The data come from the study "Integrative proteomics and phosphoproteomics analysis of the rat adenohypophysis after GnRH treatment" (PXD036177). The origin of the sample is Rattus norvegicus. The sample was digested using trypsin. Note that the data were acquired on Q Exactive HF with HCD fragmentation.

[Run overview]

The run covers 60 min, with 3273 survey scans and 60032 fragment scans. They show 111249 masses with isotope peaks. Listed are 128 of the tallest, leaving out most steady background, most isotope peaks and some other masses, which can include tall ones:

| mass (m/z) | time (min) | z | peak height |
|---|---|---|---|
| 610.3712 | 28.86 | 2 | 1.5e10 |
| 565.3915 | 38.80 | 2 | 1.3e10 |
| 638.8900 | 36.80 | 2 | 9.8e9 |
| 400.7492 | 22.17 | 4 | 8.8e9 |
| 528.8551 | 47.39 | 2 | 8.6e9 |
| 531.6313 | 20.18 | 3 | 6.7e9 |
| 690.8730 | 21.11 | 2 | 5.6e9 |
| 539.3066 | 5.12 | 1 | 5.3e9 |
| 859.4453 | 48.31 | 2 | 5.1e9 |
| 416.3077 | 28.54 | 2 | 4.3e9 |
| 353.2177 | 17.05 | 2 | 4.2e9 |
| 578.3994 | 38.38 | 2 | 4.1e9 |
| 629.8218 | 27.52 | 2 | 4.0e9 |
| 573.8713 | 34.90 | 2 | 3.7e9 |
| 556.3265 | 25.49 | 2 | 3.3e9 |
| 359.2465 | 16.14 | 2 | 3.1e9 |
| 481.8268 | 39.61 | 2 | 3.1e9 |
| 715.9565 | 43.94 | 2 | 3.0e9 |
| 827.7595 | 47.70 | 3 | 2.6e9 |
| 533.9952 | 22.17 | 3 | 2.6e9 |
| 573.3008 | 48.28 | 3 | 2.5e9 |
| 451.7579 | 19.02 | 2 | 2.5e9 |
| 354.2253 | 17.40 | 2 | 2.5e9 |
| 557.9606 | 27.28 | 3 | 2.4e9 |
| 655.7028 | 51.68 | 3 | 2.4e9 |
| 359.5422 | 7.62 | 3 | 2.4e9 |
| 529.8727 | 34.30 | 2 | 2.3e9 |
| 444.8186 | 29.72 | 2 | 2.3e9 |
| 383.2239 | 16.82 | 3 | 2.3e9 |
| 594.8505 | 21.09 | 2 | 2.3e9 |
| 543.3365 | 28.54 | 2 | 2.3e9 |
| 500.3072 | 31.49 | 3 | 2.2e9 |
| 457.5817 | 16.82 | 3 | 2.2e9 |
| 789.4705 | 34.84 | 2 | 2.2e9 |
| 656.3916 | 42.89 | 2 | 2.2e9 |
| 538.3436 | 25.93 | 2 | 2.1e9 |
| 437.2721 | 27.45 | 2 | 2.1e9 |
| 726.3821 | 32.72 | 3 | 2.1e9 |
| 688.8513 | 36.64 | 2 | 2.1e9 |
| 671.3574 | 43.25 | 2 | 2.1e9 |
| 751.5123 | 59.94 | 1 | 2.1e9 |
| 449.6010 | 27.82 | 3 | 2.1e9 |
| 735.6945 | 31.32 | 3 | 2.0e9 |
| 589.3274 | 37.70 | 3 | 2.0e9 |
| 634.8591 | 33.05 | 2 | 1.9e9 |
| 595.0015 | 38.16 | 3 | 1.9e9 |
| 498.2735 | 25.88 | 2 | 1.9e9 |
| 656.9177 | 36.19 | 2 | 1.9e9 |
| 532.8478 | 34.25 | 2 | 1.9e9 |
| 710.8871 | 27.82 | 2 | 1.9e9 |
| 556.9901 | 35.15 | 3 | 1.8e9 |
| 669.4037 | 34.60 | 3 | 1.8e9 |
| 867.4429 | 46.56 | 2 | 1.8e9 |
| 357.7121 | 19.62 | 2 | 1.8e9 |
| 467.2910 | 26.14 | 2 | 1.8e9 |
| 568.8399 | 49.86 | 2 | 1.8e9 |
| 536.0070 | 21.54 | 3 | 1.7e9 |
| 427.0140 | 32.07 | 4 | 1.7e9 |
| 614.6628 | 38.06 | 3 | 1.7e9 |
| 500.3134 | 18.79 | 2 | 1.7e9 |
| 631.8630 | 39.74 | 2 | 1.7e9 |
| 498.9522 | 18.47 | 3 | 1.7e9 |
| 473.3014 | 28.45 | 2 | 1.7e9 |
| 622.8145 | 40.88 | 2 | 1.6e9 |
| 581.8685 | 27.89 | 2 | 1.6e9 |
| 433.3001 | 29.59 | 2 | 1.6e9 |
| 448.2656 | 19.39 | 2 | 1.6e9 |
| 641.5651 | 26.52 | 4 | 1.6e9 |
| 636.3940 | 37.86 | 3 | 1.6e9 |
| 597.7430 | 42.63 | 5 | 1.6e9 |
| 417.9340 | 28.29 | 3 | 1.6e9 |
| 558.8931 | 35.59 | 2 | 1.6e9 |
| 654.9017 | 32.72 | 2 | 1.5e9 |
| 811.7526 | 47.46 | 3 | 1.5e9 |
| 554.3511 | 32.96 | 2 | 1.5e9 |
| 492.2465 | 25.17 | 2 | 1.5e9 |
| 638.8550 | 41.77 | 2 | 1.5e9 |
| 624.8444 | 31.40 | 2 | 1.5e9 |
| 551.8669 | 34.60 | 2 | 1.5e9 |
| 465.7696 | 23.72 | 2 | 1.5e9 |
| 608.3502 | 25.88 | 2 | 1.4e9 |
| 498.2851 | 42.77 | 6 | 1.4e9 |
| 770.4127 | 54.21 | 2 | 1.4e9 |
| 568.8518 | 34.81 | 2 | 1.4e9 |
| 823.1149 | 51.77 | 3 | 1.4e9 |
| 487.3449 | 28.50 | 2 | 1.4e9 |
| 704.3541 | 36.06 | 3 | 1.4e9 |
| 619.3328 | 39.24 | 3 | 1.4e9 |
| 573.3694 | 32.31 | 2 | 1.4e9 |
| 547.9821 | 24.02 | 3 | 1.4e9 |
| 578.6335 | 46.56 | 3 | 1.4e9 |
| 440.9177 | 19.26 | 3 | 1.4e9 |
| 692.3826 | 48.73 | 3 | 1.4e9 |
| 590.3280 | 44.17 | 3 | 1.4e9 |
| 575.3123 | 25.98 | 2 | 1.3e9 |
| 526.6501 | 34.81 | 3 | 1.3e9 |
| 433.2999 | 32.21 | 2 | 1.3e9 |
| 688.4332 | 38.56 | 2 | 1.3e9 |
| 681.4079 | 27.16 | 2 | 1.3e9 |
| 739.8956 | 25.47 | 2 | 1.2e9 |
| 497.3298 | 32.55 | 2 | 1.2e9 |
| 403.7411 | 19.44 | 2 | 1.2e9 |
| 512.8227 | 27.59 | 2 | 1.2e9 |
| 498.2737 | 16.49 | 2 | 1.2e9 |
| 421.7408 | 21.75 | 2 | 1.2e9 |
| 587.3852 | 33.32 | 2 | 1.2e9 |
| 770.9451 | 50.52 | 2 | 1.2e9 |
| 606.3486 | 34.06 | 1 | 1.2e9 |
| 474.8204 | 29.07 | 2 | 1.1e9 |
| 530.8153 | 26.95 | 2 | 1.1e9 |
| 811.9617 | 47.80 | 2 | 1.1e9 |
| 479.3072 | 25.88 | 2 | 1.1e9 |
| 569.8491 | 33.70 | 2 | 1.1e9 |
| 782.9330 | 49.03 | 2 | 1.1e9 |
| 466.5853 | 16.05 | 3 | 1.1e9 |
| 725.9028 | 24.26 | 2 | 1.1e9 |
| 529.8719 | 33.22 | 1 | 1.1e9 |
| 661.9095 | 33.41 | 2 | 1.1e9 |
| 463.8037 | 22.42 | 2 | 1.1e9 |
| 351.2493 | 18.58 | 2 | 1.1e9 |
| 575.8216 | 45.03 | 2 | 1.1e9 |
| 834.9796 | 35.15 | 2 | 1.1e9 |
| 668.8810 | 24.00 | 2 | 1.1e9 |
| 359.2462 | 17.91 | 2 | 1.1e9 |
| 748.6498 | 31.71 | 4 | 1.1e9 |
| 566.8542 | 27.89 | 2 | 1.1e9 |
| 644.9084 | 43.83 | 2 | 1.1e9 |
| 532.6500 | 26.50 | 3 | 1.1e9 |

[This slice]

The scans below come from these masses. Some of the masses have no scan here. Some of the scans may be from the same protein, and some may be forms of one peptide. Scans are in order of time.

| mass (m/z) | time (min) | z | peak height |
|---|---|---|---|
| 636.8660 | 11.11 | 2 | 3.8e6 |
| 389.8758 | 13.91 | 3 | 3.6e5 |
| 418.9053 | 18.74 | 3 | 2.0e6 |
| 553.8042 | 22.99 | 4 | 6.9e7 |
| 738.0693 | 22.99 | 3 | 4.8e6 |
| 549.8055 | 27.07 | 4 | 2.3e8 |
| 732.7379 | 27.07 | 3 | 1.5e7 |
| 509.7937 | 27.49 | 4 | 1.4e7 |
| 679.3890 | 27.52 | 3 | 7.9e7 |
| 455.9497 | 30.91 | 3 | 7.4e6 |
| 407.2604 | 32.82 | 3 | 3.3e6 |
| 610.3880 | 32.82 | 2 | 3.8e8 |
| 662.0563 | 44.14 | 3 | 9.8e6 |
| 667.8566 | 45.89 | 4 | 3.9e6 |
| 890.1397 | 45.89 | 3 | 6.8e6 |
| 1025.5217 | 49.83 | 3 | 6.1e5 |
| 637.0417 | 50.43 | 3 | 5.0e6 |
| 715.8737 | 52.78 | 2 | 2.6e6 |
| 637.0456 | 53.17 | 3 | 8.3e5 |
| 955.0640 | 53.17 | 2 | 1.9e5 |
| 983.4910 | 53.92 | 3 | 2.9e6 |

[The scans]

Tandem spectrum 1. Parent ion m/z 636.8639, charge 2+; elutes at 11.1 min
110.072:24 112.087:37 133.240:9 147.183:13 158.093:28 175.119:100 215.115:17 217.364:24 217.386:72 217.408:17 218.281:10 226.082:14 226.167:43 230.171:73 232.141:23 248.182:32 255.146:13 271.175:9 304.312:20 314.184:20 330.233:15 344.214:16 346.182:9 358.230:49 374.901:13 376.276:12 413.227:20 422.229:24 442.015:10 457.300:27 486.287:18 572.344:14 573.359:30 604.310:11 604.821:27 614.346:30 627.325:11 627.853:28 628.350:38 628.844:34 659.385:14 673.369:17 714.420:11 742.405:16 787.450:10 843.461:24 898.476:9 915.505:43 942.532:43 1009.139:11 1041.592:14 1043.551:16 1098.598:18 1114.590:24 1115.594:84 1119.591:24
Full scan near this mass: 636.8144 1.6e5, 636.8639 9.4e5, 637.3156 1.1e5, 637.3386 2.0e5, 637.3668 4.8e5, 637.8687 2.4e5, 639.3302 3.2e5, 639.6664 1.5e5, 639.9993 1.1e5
Labelled peaks:
175.119  y1+ +R
232.141  y2+ +G
659.385  y6+
787.450  y7+ +Q
915.505  y8+ +Q
358.230  b1+ +[TMT6plex]-Q
486.287  b2+ +Q
614.346  b3+ +Q
742.405  b4+ +Q
843.461  b5+ +T
942.532  b6+ +V
1041.592  b7+ +V
1098.598  b8+ +G
158.093  y1-NH3+
215.115  y2-NH3+
314.184  y3-NH3+
898.476  y8-NH3+
330.233  a1+
627.853  precursor-H2O++
628.350  precursor-NH3++
112.087  immonium R-NH3
230.171  tag ion
Possible peptides: {"[TMT6plex]-QQQQTVVGR": "99%"}

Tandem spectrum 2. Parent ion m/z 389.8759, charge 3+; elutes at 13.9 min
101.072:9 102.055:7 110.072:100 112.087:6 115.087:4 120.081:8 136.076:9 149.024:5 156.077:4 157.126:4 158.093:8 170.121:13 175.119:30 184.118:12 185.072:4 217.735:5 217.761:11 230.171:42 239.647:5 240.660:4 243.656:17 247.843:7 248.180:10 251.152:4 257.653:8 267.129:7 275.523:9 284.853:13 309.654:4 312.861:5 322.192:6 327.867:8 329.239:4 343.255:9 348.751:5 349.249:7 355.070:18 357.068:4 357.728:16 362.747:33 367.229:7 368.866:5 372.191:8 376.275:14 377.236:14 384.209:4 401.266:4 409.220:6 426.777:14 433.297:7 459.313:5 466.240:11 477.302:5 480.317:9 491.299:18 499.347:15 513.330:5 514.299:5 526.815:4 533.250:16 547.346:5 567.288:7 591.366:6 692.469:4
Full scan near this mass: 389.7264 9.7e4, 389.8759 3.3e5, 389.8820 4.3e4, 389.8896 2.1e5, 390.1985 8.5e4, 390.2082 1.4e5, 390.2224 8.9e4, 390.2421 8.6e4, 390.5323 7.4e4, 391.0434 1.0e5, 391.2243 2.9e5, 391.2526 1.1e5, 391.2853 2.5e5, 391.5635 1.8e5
Labelled peaks:
175.119  y1+ +R
409.220  y3+ +AY
466.240  y4+ +G
567.288  y5+ +T
377.236  b1+ +[TMT6plex]-F
514.299  b2+ +H
257.653  b2++
158.093  y1-NH3+
349.249  a1+
110.072  immonium H
112.087  immonium R-NH3
120.081  immonium F
136.076  immonium Y
230.171  tag ion
Possible peptides: {"[TMT6plex]-FHSTGAYR": "99%"}

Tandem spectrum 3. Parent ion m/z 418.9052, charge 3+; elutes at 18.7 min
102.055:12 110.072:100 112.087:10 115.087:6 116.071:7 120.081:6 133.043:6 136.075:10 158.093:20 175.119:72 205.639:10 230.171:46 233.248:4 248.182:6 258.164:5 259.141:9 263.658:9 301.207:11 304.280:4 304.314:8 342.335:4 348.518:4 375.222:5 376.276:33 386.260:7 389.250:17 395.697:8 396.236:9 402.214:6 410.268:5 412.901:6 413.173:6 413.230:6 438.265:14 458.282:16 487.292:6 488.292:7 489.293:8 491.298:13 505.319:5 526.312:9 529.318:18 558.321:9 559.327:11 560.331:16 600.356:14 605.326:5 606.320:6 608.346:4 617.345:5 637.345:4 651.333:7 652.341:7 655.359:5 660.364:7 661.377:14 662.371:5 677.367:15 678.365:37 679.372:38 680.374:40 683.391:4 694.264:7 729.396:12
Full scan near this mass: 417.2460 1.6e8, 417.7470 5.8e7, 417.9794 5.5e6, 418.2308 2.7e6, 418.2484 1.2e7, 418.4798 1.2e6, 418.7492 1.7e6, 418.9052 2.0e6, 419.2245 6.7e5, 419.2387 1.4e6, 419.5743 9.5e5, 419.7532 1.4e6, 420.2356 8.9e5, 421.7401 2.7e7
Labelled peaks:
175.119  y1+ +R
389.250  y3+ +TL
526.312  y4+ +H
263.658  y4++
655.359  y5+ +E
458.282  b2+ +[TMT6plex]-VQ[Deamidated]
529.318  b3+ +A
600.356  b4+ +A
729.396  b5+ +E
158.093  y1-NH3+
637.345  y5-H2O+
412.901  precursor-H2O+++
413.230  precursor-NH3+++
102.055  immonium E
110.072  immonium H
112.087  immonium R-NH3
230.171  tag ion
Possible peptides: {"[TMT6plex]-VQ[Deamidated]AAEHTLR": "98%"}

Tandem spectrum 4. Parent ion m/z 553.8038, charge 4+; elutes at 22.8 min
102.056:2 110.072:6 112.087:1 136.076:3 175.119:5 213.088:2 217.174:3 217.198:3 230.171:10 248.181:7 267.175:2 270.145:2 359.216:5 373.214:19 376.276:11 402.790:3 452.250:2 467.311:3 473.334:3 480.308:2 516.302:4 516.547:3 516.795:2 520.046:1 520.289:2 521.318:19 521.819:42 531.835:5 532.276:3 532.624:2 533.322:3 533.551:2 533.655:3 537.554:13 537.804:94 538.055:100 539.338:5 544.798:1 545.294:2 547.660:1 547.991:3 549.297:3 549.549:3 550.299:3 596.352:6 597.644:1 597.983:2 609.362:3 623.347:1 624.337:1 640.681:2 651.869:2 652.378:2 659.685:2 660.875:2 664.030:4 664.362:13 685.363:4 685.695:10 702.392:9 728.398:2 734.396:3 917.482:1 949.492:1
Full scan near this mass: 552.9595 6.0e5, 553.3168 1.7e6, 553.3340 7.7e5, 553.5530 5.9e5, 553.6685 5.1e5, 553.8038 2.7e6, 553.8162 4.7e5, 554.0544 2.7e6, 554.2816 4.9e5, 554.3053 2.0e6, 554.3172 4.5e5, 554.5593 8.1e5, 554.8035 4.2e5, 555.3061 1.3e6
Labelled peaks:
376.276  y1+ +K[TMT6plex]
402.790  y3++ +AK[TMT6plex]
467.311  y4++ +E
531.835  y5++ +E
596.352  y6++ +E
660.875  y7++ +E
734.396  y8++ +M[Oxidation]
267.175  b2++ +[TMT6plex]-FR
373.214  b4++ +PD
651.869  y7-H2O++
702.392  y8-CH4SO++
728.398  b4-NH3+
537.804  precursor-CH4SO++++
549.297  precursor-H2O++++
549.549  precursor-NH3++++
102.056  immonium E
112.087  immonium R-NH3
230.171  tag ion
538.055  precursor-CH4SO++++ 13C
Possible peptides: {"[TMT6plex]-FRPDM[Oxidation]EEEEAK[TMT6plex]K[TMT6plex]": "90%"}

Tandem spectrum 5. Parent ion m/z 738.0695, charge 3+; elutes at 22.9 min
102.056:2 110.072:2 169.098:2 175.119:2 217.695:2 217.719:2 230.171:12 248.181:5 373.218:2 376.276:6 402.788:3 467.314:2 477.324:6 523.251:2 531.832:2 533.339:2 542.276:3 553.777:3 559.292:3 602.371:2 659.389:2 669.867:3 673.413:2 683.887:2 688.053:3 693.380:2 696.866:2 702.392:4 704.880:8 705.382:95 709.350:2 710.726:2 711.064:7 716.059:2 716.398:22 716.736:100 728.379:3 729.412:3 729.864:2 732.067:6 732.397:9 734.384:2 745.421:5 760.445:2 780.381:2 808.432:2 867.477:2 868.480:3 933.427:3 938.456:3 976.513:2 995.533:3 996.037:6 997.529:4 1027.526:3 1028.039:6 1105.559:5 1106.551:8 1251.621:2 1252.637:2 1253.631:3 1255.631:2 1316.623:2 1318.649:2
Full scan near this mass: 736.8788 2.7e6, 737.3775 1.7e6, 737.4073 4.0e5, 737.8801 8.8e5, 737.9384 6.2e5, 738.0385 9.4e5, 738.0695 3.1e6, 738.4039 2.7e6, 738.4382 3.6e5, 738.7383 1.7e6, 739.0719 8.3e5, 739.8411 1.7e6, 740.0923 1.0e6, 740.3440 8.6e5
Same neutral mass as scan 4, at another charge and at about the same time. Recurring here: scan 4's b4++, y1+, y3++, y4++, y5++ and y8++.
Labelled peaks:
376.276  y1+ +K[TMT6plex]
402.788  y3++ +AK[TMT6plex]
467.314  y4++ +E
531.832  y5++ +E
734.384  y8++ +M[Oxidation]EE
533.339  b2+ +[TMT6plex]-FR
745.421  b4+ +PD
373.218  b4++
702.392  y8-CH4SO++
716.736  precursor-CH4SO+++
732.067  precursor-H2O+++
732.397  precursor-NH3+++
102.056  immonium E
230.171  tag ion
Possible peptides: {"[TMT6plex]-FRPDM[Oxidation]EEEEAK[TMT6plex]K[TMT6plex]": "90%"}

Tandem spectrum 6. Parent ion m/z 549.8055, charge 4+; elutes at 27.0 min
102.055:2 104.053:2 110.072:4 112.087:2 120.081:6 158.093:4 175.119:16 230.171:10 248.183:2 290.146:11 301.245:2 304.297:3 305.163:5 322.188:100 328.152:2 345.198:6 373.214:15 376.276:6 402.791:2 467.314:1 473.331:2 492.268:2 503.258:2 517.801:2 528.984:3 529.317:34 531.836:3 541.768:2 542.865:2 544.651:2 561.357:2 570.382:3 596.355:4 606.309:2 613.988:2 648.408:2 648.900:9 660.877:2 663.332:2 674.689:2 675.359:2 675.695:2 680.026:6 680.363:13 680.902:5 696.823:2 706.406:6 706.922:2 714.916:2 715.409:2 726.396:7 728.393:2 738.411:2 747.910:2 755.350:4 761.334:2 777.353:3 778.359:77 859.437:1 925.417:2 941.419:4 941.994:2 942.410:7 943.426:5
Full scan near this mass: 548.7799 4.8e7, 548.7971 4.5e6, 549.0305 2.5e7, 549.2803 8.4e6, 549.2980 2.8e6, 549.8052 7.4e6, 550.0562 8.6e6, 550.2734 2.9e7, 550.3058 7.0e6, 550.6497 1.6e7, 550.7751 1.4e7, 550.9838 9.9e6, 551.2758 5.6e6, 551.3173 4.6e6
Against scan 4, the neutral mass is about 15.99 Da lighter. The peaks in common include that scan's b4++, y1+, y3++, y4++, y5++, y6++ and y7++. Shifted by that mass, divided by the ion's charge: that scan's y8++ to 726.396.
Labelled peaks:
376.276  y1+ +K[TMT6plex]
402.791  y3++ +AK[TMT6plex]
467.314  y4++ +E
531.836  y5++ +E
596.355  y6++ +E
660.877  y7++ +E
726.396  y8++ +M
373.214  b4++
503.258  b6++ +ME
696.823  b9++ +EEE
728.393  b4-NH3+
859.437  b5-NH3+
102.055  immonium E
104.053  immonium M
112.087  immonium R-NH3
120.081  immonium F
230.171  tag ion
Possible peptides: {"[TMT6plex]-FRPDMEEEEAK[TMT6plex]K[TMT6plex]": "90%"}
Probable co-eluting peptide: [TMT6plex]-DFNGDFR, charge 2, m/z 550.27; its peaks: y1+ 175.119, y2+ 322.188, b2+ 492.268, b3+ 606.309, b4+ 663.332, y6+ 755.350, b5+ 778.359

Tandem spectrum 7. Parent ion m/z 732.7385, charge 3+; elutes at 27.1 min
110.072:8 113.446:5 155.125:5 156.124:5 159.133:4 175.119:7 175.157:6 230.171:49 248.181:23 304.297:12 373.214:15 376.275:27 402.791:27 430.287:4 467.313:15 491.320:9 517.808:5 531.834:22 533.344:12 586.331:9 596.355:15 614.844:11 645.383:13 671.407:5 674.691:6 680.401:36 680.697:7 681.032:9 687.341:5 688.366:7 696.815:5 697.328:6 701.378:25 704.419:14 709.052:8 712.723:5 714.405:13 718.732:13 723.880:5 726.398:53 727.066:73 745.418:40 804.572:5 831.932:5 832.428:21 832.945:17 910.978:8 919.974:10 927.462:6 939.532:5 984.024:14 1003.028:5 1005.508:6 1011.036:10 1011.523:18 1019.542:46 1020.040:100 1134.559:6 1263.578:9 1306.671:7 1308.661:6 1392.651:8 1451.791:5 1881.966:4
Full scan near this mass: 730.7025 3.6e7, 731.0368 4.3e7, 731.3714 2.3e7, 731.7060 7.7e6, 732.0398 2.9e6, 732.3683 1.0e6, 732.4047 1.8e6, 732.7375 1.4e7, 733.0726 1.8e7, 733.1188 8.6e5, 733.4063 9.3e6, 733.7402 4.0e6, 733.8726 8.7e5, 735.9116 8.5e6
Same neutral mass as scan 6, in a different charge state and at about the same time. Shared peaks include that scan's b4++, b9++, y1+, y3++, y4++, y5++, y6++ and y8++.
Labelled peaks:
376.275  y1+ +K[TMT6plex]
804.572  y3+ +AK[TMT6plex]
402.791  y3++
467.313  y4++ +E
531.834  y5++ +E
596.355  y6++ +E
1451.791  y8+ +ME
726.398  y8++
832.428  y10++ +PD
533.344  b2+ +[TMT6plex]-FR
745.418  b4+ +PD
373.214  b4++
1005.508  b6+ +ME
1134.559  b7+ +E
1263.578  b8+ +E
1392.651  b9+ +E
696.815  b9++
910.978  b11++ +AK[TMT6plex]
727.066  precursor-NH3+++
230.171  tag ion
Possible peptides: {"[TMT6plex]-FRPDMEEEEAK[TMT6plex]K[TMT6plex]": "99%"}

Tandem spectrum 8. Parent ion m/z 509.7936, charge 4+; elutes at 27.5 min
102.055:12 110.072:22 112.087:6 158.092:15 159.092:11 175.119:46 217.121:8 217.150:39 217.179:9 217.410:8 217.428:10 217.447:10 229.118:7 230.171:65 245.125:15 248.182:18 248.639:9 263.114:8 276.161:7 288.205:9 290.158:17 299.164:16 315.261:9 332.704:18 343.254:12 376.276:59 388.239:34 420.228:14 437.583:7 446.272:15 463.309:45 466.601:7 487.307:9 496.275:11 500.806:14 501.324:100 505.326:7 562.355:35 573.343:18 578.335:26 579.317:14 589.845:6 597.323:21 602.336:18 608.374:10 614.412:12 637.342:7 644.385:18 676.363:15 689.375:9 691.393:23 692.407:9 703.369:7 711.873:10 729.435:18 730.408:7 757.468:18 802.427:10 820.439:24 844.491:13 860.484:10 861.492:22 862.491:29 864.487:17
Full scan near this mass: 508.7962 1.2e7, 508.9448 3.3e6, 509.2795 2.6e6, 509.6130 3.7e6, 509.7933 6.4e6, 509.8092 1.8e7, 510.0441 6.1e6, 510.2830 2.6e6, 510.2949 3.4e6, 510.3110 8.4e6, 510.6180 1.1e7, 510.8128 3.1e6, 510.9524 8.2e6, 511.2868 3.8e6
Labelled peaks:
376.276  y1+ +K[TMT6plex]
463.309  y2+ +S
578.335  y3+ +D
589.845  y6++ +K[TMT6plex]DQ
711.873  y8++ +DE
860.484  y11++ +ALI
388.239  b2+ +[TMT6plex]-SA
501.324  b3+ +L
614.412  b4+ +I
729.435  b5+ +D
608.374  b7++ +EK[TMT6plex]
689.375  y4-NH3+
703.369  y8-NH3++
602.336  int. DEK[TMT6plex]
102.055  immonium E
230.171  tag ion
Possible peptides: {"[TMT6plex]-SALIDEK[TMT6plex]DQDSK[TMT6plex]": "99%"}

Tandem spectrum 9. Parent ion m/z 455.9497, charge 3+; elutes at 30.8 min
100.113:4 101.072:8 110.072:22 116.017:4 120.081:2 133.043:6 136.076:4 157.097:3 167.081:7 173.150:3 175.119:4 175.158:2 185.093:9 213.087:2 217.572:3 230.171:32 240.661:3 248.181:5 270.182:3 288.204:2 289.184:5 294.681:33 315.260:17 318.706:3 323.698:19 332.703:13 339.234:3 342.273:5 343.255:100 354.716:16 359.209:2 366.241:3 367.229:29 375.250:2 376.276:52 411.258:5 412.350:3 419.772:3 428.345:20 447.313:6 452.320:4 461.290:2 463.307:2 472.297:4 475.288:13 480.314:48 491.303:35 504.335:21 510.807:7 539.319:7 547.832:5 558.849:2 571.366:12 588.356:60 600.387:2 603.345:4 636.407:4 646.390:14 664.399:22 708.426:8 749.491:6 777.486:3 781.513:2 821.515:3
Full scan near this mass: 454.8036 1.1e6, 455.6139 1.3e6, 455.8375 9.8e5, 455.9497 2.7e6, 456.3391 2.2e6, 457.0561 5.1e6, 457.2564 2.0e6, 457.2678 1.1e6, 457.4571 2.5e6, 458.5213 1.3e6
Labelled peaks:
376.276  y1+ +K[TMT6plex]
491.303  y2+ +D
588.356  y3+ +P
294.681  y3++
367.229  b1+ +[TMT6plex]-H
480.314  b2+ +L
240.661  b2++
289.184  b3++ +P
664.399  b4+ +S
332.703  b4++
777.486  b5+ +I
646.390  b4-H2O+
323.698  b4-H2O++
339.234  a1+
452.320  a2+
636.407  a4+
749.491  a5+
157.097  int. PS-CO
167.081  int. PS-H2O
185.093  int. PS
213.087  int. PD
411.258  int. LPSI
110.072  immonium H
230.171  tag ion
Possible peptides: {"[TMT6plex]-HLPSIPDK[TMT6plex] at M+1": "99%"}

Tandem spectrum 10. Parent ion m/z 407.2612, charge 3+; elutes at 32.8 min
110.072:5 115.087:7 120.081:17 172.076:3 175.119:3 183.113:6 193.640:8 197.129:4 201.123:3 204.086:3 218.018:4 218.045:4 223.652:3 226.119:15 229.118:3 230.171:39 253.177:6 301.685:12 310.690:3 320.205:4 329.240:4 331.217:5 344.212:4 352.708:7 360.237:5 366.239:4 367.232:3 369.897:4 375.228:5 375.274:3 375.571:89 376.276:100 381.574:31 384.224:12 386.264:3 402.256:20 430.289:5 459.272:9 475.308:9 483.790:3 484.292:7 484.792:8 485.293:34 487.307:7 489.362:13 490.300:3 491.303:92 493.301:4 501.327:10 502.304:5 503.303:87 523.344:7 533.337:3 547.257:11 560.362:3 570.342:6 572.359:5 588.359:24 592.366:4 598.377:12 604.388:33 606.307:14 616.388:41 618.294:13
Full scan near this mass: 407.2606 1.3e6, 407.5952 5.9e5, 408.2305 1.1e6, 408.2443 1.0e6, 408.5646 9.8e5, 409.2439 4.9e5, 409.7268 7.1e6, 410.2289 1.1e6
Labelled peaks:
376.276  y1+ +K[TMT6plex]
491.303  y2+ +D
604.388  y3+ +L
331.217  b1+ +[TMT6plex]-T
402.256  b2+ +A
503.303  b3+ +T
616.388  b4+ +I
485.293  b3-H2O+
598.377  b4-H2O+
475.308  a3+
201.123  int. LD-CO
229.118  int. LD
230.171  tag ion
Possible peptides: {"[TMT6plex]-TATILDK[TMT6plex]": "95%"}

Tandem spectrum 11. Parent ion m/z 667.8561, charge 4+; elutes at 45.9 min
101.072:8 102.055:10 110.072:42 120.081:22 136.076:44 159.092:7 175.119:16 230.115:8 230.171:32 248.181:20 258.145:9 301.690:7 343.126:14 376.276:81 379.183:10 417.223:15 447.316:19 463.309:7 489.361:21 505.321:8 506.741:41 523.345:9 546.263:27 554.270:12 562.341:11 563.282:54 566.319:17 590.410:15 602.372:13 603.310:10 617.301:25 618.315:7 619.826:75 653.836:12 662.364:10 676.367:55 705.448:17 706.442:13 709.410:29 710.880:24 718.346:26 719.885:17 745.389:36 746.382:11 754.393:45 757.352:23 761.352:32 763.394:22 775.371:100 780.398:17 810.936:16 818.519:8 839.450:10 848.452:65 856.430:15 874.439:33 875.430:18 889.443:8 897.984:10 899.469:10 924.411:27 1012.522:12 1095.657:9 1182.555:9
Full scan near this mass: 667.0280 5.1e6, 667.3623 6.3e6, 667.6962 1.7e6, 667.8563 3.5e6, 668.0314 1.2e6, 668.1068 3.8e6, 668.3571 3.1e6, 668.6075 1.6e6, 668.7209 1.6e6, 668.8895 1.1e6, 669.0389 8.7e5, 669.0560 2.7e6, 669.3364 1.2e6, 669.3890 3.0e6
Labelled peaks:
175.119  y1+ +R
417.223  y3+ +QN
546.263  y4+ +E
617.301  y5+ +A
718.346  y6+ +T
775.371  y7+ +G
874.439  y8+ +V
506.741  b7++
563.282  b8++ +L
619.826  b9++ +L
676.367  b10++ +I
719.885  b11++ +S
763.394  b12++ +S
848.452  b14++ +IG
897.984  b15++ +V
379.183  y7-H2O++
856.430  y8-H2O+
1012.522  y10-H2O+
710.880  b11-H2O++
754.393  b12-H2O++
810.936  b13-H2O++
839.450  b14-H2O++
230.115  int. GTA
258.145  int. SIG
101.072  immonium Q
102.055  immonium E
110.072  immonium H
230.171  tag ion
Possible peptides: {"[TMT6plex]-STEPC[Carbamidomethyl]AHLLISSIGVVGTAEQNR": "99%"}

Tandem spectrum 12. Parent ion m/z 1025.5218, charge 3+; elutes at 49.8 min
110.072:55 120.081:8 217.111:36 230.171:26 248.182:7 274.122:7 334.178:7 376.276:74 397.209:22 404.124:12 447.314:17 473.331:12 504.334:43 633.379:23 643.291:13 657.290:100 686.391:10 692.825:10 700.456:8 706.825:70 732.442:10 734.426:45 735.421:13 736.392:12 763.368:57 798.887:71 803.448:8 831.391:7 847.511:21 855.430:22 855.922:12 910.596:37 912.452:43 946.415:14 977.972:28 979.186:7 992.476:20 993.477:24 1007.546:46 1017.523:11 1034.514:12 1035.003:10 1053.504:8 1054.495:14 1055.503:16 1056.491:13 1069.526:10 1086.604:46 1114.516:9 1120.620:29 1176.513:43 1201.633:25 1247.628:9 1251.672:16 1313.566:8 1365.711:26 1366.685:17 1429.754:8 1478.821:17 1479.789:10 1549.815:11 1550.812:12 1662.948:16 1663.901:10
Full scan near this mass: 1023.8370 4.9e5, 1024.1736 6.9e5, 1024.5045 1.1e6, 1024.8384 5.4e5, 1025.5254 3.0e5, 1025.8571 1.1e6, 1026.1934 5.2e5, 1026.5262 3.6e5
Labelled peaks:
376.276  y1+ +K[TMT6plex]
447.314  y2+ +A
504.334  y3+ +G
633.379  y4+ +E
734.426  y5+ +T
847.511  y6+ +L
1007.546  y7+ +C[Carbamidomethyl]
1120.620  y8+ +L
1251.672  y9+ +M
1365.711  y10+ +N
1549.815  y12+ +AL
831.391  b5+
946.415  b6+ +D
1176.513  b8+ +TE
1313.566  b9+ +H
657.290  b9++
706.825  b10++ +V
763.368  b11++ +L
798.887  b12++ +A
855.430  b13++ +L
912.452  b14++ +N
977.972  b15++ +M
1034.514  b16++ +L
1114.516  b17++ +C[Carbamidomethyl]
274.122  int. LC[Carbamidomethyl]
110.072  immonium H
230.171  tag ion
1550.812  y12+ 13C
Possible peptides: {"[TMT6plex]-VEEEDDTEHVLALNMLC[Carbamidomethyl]LTEGAK[TMT6plex]": "99%"}

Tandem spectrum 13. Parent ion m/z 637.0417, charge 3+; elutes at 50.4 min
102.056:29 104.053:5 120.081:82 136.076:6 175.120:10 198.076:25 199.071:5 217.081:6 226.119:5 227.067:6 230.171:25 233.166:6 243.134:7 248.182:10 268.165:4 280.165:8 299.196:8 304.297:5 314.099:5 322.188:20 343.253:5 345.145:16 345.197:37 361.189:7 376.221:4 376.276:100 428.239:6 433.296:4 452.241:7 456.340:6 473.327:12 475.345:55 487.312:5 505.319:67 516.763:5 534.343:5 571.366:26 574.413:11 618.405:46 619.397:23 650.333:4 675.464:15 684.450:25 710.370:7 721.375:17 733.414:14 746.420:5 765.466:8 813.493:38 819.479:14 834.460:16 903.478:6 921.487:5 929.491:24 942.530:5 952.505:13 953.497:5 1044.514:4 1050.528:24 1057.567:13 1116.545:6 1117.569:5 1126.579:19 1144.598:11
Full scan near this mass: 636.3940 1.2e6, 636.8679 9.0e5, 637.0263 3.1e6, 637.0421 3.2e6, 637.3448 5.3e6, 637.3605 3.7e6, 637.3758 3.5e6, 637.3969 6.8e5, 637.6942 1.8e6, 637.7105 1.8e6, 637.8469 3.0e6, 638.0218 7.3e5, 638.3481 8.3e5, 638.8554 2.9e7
Labelled peaks:
376.276  y1+ +K[TMT6plex]
475.345  y2+ +V
574.413  y3+ +V
675.464  y4+ +T
650.333  b3+ +[TMT6plex]-YQE
721.375  b4+ +A
834.460  b5+ +L
921.487  b6+ +S
1050.528  b7+ +E
903.478  b6-H2O+
102.056  immonium E
136.076  immonium Y
230.171  tag ion
Possible peptides: {"[TMT6plex]-YQEALSELATVVK[TMT6plex]": "99%"}

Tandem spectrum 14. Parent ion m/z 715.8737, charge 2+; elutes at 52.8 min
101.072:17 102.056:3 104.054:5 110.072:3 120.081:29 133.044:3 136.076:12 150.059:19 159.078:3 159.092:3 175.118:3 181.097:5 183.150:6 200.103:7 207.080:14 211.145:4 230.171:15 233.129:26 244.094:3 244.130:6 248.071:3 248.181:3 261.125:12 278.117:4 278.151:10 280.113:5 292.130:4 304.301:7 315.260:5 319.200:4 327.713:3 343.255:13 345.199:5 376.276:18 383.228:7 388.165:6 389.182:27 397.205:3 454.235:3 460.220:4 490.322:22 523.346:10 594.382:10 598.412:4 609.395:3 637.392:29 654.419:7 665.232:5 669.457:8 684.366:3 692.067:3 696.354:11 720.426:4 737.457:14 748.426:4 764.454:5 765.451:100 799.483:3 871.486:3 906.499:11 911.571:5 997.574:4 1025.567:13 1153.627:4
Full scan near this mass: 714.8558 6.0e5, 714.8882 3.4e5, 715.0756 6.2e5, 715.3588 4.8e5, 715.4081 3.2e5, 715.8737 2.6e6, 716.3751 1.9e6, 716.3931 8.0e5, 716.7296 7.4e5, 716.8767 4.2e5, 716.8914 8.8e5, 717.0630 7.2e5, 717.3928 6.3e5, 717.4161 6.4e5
Labelled peaks:
150.059  y1+ +M
207.080  y2+ +G
278.117  y3+ +A
343.255  b1+ +[TMT6plex]-L
490.322  b2+ +F
637.392  b3+ +F
765.451  b4+ +Q
1025.567  b6+ +PY
1153.627  b7+ +Q
388.165  y4-H2O+
748.426  b4-NH3+
315.260  a1+
609.395  a3+
737.457  a4+
997.574  a6+
200.103  int. QA
233.129  int. PY-CO
261.125  int. PY
292.130  int. YQ
389.182  int. QPY
460.220  int. PYQA
101.072  immonium Q
104.054  immonium M
120.081  immonium F
136.076  immonium Y
230.171  tag ion
Possible peptides: {"[TMT6plex]-LFFQPYQAGM": "99%"}

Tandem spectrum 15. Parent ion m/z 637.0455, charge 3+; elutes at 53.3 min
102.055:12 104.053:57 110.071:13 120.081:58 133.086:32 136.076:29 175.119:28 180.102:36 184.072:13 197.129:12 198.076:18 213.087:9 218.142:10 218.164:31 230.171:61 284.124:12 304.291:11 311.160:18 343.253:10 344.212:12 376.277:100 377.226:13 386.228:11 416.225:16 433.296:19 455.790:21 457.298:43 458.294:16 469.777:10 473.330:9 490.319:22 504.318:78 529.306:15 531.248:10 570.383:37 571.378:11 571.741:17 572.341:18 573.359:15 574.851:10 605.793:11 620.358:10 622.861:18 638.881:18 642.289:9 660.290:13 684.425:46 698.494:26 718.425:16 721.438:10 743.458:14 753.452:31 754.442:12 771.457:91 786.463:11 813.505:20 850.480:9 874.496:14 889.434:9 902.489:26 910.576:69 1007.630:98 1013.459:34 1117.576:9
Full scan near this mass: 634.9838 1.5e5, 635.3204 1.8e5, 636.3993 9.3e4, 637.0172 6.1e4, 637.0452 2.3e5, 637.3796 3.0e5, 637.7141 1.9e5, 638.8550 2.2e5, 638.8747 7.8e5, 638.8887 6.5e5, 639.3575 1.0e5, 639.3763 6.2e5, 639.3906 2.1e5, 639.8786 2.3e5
Labelled peaks:
175.119  y1+ +R
698.494  y6+
910.576  y8+ +PD
455.790  y8++
1007.630  y9+ +P
504.318  y9++
344.212  b1+ +[TMT6plex]-N
457.298  b2+ +L
570.383  b3+ +L
684.425  b4+ +N
771.457  b5+ +S
902.489  b6+ +M
753.452  b5-H2O+
743.458  a5+
213.087  int. PD
284.124  int. PDA
104.053  immonium M
230.171  tag ion
Possible peptides: {"[TMT6plex]-NLLNSMPPDAIILLR": "99%"}

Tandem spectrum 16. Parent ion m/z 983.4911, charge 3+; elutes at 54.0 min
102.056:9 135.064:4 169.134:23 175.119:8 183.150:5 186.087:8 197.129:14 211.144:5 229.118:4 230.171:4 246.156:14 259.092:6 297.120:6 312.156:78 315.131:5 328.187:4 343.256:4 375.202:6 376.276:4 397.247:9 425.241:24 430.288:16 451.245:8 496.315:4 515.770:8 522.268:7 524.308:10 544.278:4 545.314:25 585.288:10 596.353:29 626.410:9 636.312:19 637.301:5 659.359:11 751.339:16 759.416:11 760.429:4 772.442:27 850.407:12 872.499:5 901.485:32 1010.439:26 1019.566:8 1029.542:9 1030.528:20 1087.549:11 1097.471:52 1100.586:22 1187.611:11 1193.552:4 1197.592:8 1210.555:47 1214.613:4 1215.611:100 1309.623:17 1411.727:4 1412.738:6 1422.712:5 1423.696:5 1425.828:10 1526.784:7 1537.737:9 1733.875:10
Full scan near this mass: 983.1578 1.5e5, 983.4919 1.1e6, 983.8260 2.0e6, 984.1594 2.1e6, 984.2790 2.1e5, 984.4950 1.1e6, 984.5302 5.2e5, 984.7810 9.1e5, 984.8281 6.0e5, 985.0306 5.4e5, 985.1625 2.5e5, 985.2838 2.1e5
Labelled peaks:
175.119  y1+ +R
246.156  y2+ +A
375.202  y3+ +E
522.268  y4+ +F
636.312  y5+ +N
751.339  y6+ +D
850.407  y7+ +V
1010.439  y8+ +C[Carbamidomethyl]
1097.471  y9+ +S
1210.555  y10+ +L
1309.623  y11+ +V
1422.712  y12+ +L
1537.737  y13+ +D
343.256  b1+ +[TMT6plex]-I
430.288  b2+ +S
545.314  b3+ +N[Deamidated]
659.359  b5+ +GG
772.442  b6+ +L
901.485  b7+ +E
1030.528  b8+ +E
1087.549  b9+ +G
1215.611  b10+ +Q
1411.727  b12+ +PV
1197.592  b10-H2O+
1187.611  a10+
169.134  int. PV-CO
186.087  int. GQ
197.129  int. PV
229.118  int. DL
259.092  int. EE
297.120  int. EGQ-H2O
312.156  int. PVD
315.131  int. EGQ
328.187  int. VDL
425.241  int. PVDL
524.308  int. PVDLV
102.056  immonium E
230.171  tag ion
1412.738  b12+ 13C
Possible peptides: {"[TMT6plex]-ISN[Deamidated]GGLEEGQPVDLVLSC[Carbamidomethyl]VDNFEAR": "50%", "[TMT6plex]-LSN[Deamidated]GGLEEGQPVDLVLSC[Carbamidomethyl]VDNFEAR": "50%"}

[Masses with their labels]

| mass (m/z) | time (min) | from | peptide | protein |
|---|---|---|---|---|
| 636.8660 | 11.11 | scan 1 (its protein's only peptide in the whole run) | [TMT6plex]-QQQQTVVGR | Rtp4 (rests on one peptide) |
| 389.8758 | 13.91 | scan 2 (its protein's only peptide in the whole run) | [TMT6plex]-FHSTGAYR | Dhx35 (rests on one peptide) |
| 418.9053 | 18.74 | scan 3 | [TMT6plex]-VQ[Deamidated]AAEHTLR | Uba5 |
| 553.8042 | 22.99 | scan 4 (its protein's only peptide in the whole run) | [TMT6plex]-FRPDM[Oxidation]EEEEAK[TMT6plex]K[TMT6plex] | Psmb7 (rests on one peptide) |
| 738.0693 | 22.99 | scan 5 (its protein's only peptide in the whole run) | [TMT6plex]-FRPDM[Oxidation]EEEEAK[TMT6plex]K[TMT6plex] | Psmb7 (rests on one peptide) |
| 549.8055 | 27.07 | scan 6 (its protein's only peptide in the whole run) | [TMT6plex]-FRPDMEEEEAK[TMT6plex]K[TMT6plex] | Psmb7 (rests on one peptide) |
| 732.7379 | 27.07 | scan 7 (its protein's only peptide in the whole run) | [TMT6plex]-FRPDMEEEEAK[TMT6plex]K[TMT6plex] | Psmb7 (rests on one peptide) |
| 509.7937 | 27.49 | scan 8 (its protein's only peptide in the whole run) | [TMT6plex]-SALIDEK[TMT6plex]DQDSK[TMT6plex] | Glrx5 (rests on one peptide) |
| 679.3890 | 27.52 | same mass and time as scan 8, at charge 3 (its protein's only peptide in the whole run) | [TMT6plex]-SALIDEK[TMT6plex]DQDSK[TMT6plex] | Glrx5 (rests on one peptide) |
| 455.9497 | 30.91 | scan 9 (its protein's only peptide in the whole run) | [TMT6plex]-HLPSIPDK[TMT6plex] at M+1 | Slc27a4 (rests on one peptide) |
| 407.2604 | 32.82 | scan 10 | [TMT6plex]-TATILDK[TMT6plex] | Ddt (or a close relative) |
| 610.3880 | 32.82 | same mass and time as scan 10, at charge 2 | [TMT6plex]-TATILDK[TMT6plex] | Ddt (or a close relative) |
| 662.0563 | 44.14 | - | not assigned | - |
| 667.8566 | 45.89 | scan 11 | [TMT6plex]-STEPC[Carbamidomethyl]AHLLISSIGVVGTAEQNR | Ddt |
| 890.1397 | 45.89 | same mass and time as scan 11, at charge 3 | [TMT6plex]-STEPC[Carbamidomethyl]AHLLISSIGVVGTAEQNR | Ddt |
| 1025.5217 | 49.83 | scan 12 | [TMT6plex]-VEEEDDTEHVLALNMLC[Carbamidomethyl]LTEGAK[TMT6plex] | Npm3 |
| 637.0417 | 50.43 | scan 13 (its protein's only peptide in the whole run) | [TMT6plex]-YQEALSELATVVK[TMT6plex] | Protein C1orf43 homolog (Q5XII8) (rests on one peptide) |
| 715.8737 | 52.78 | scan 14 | [TMT6plex]-LFFQPYQAGM | Uba5 |
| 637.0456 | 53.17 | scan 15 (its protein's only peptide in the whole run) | [TMT6plex]-NLLNSMPPDAIILLR | Tmem260 (rests on one peptide) |
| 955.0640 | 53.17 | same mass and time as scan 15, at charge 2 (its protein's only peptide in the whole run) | [TMT6plex]-NLLNSMPPDAIILLR | Tmem260 (rests on one peptide) |
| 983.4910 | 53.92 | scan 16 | [TMT6plex]-ISN[Deamidated]GGLEEGQPVDLVLSC[Carbamidomethyl]VDNFEAR (I or L uncertain) | Uba5 |

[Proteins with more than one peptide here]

- Scans 3, 14 and 16: 3 peptides of Ubiquitin-like modifier-activating enzyme 5 (Uba5, Q5M7A4). These scans cover residues 114-123, 126-134 and 162-186 of its 403 residues.
- Scans 10 and 11: 2 peptides of D-dopachrome decarboxylase (Ddt, P80254). These scans cover residues 27-33 and 53-75 of its 118 residues. 1 of the peptides could also come from a close relative.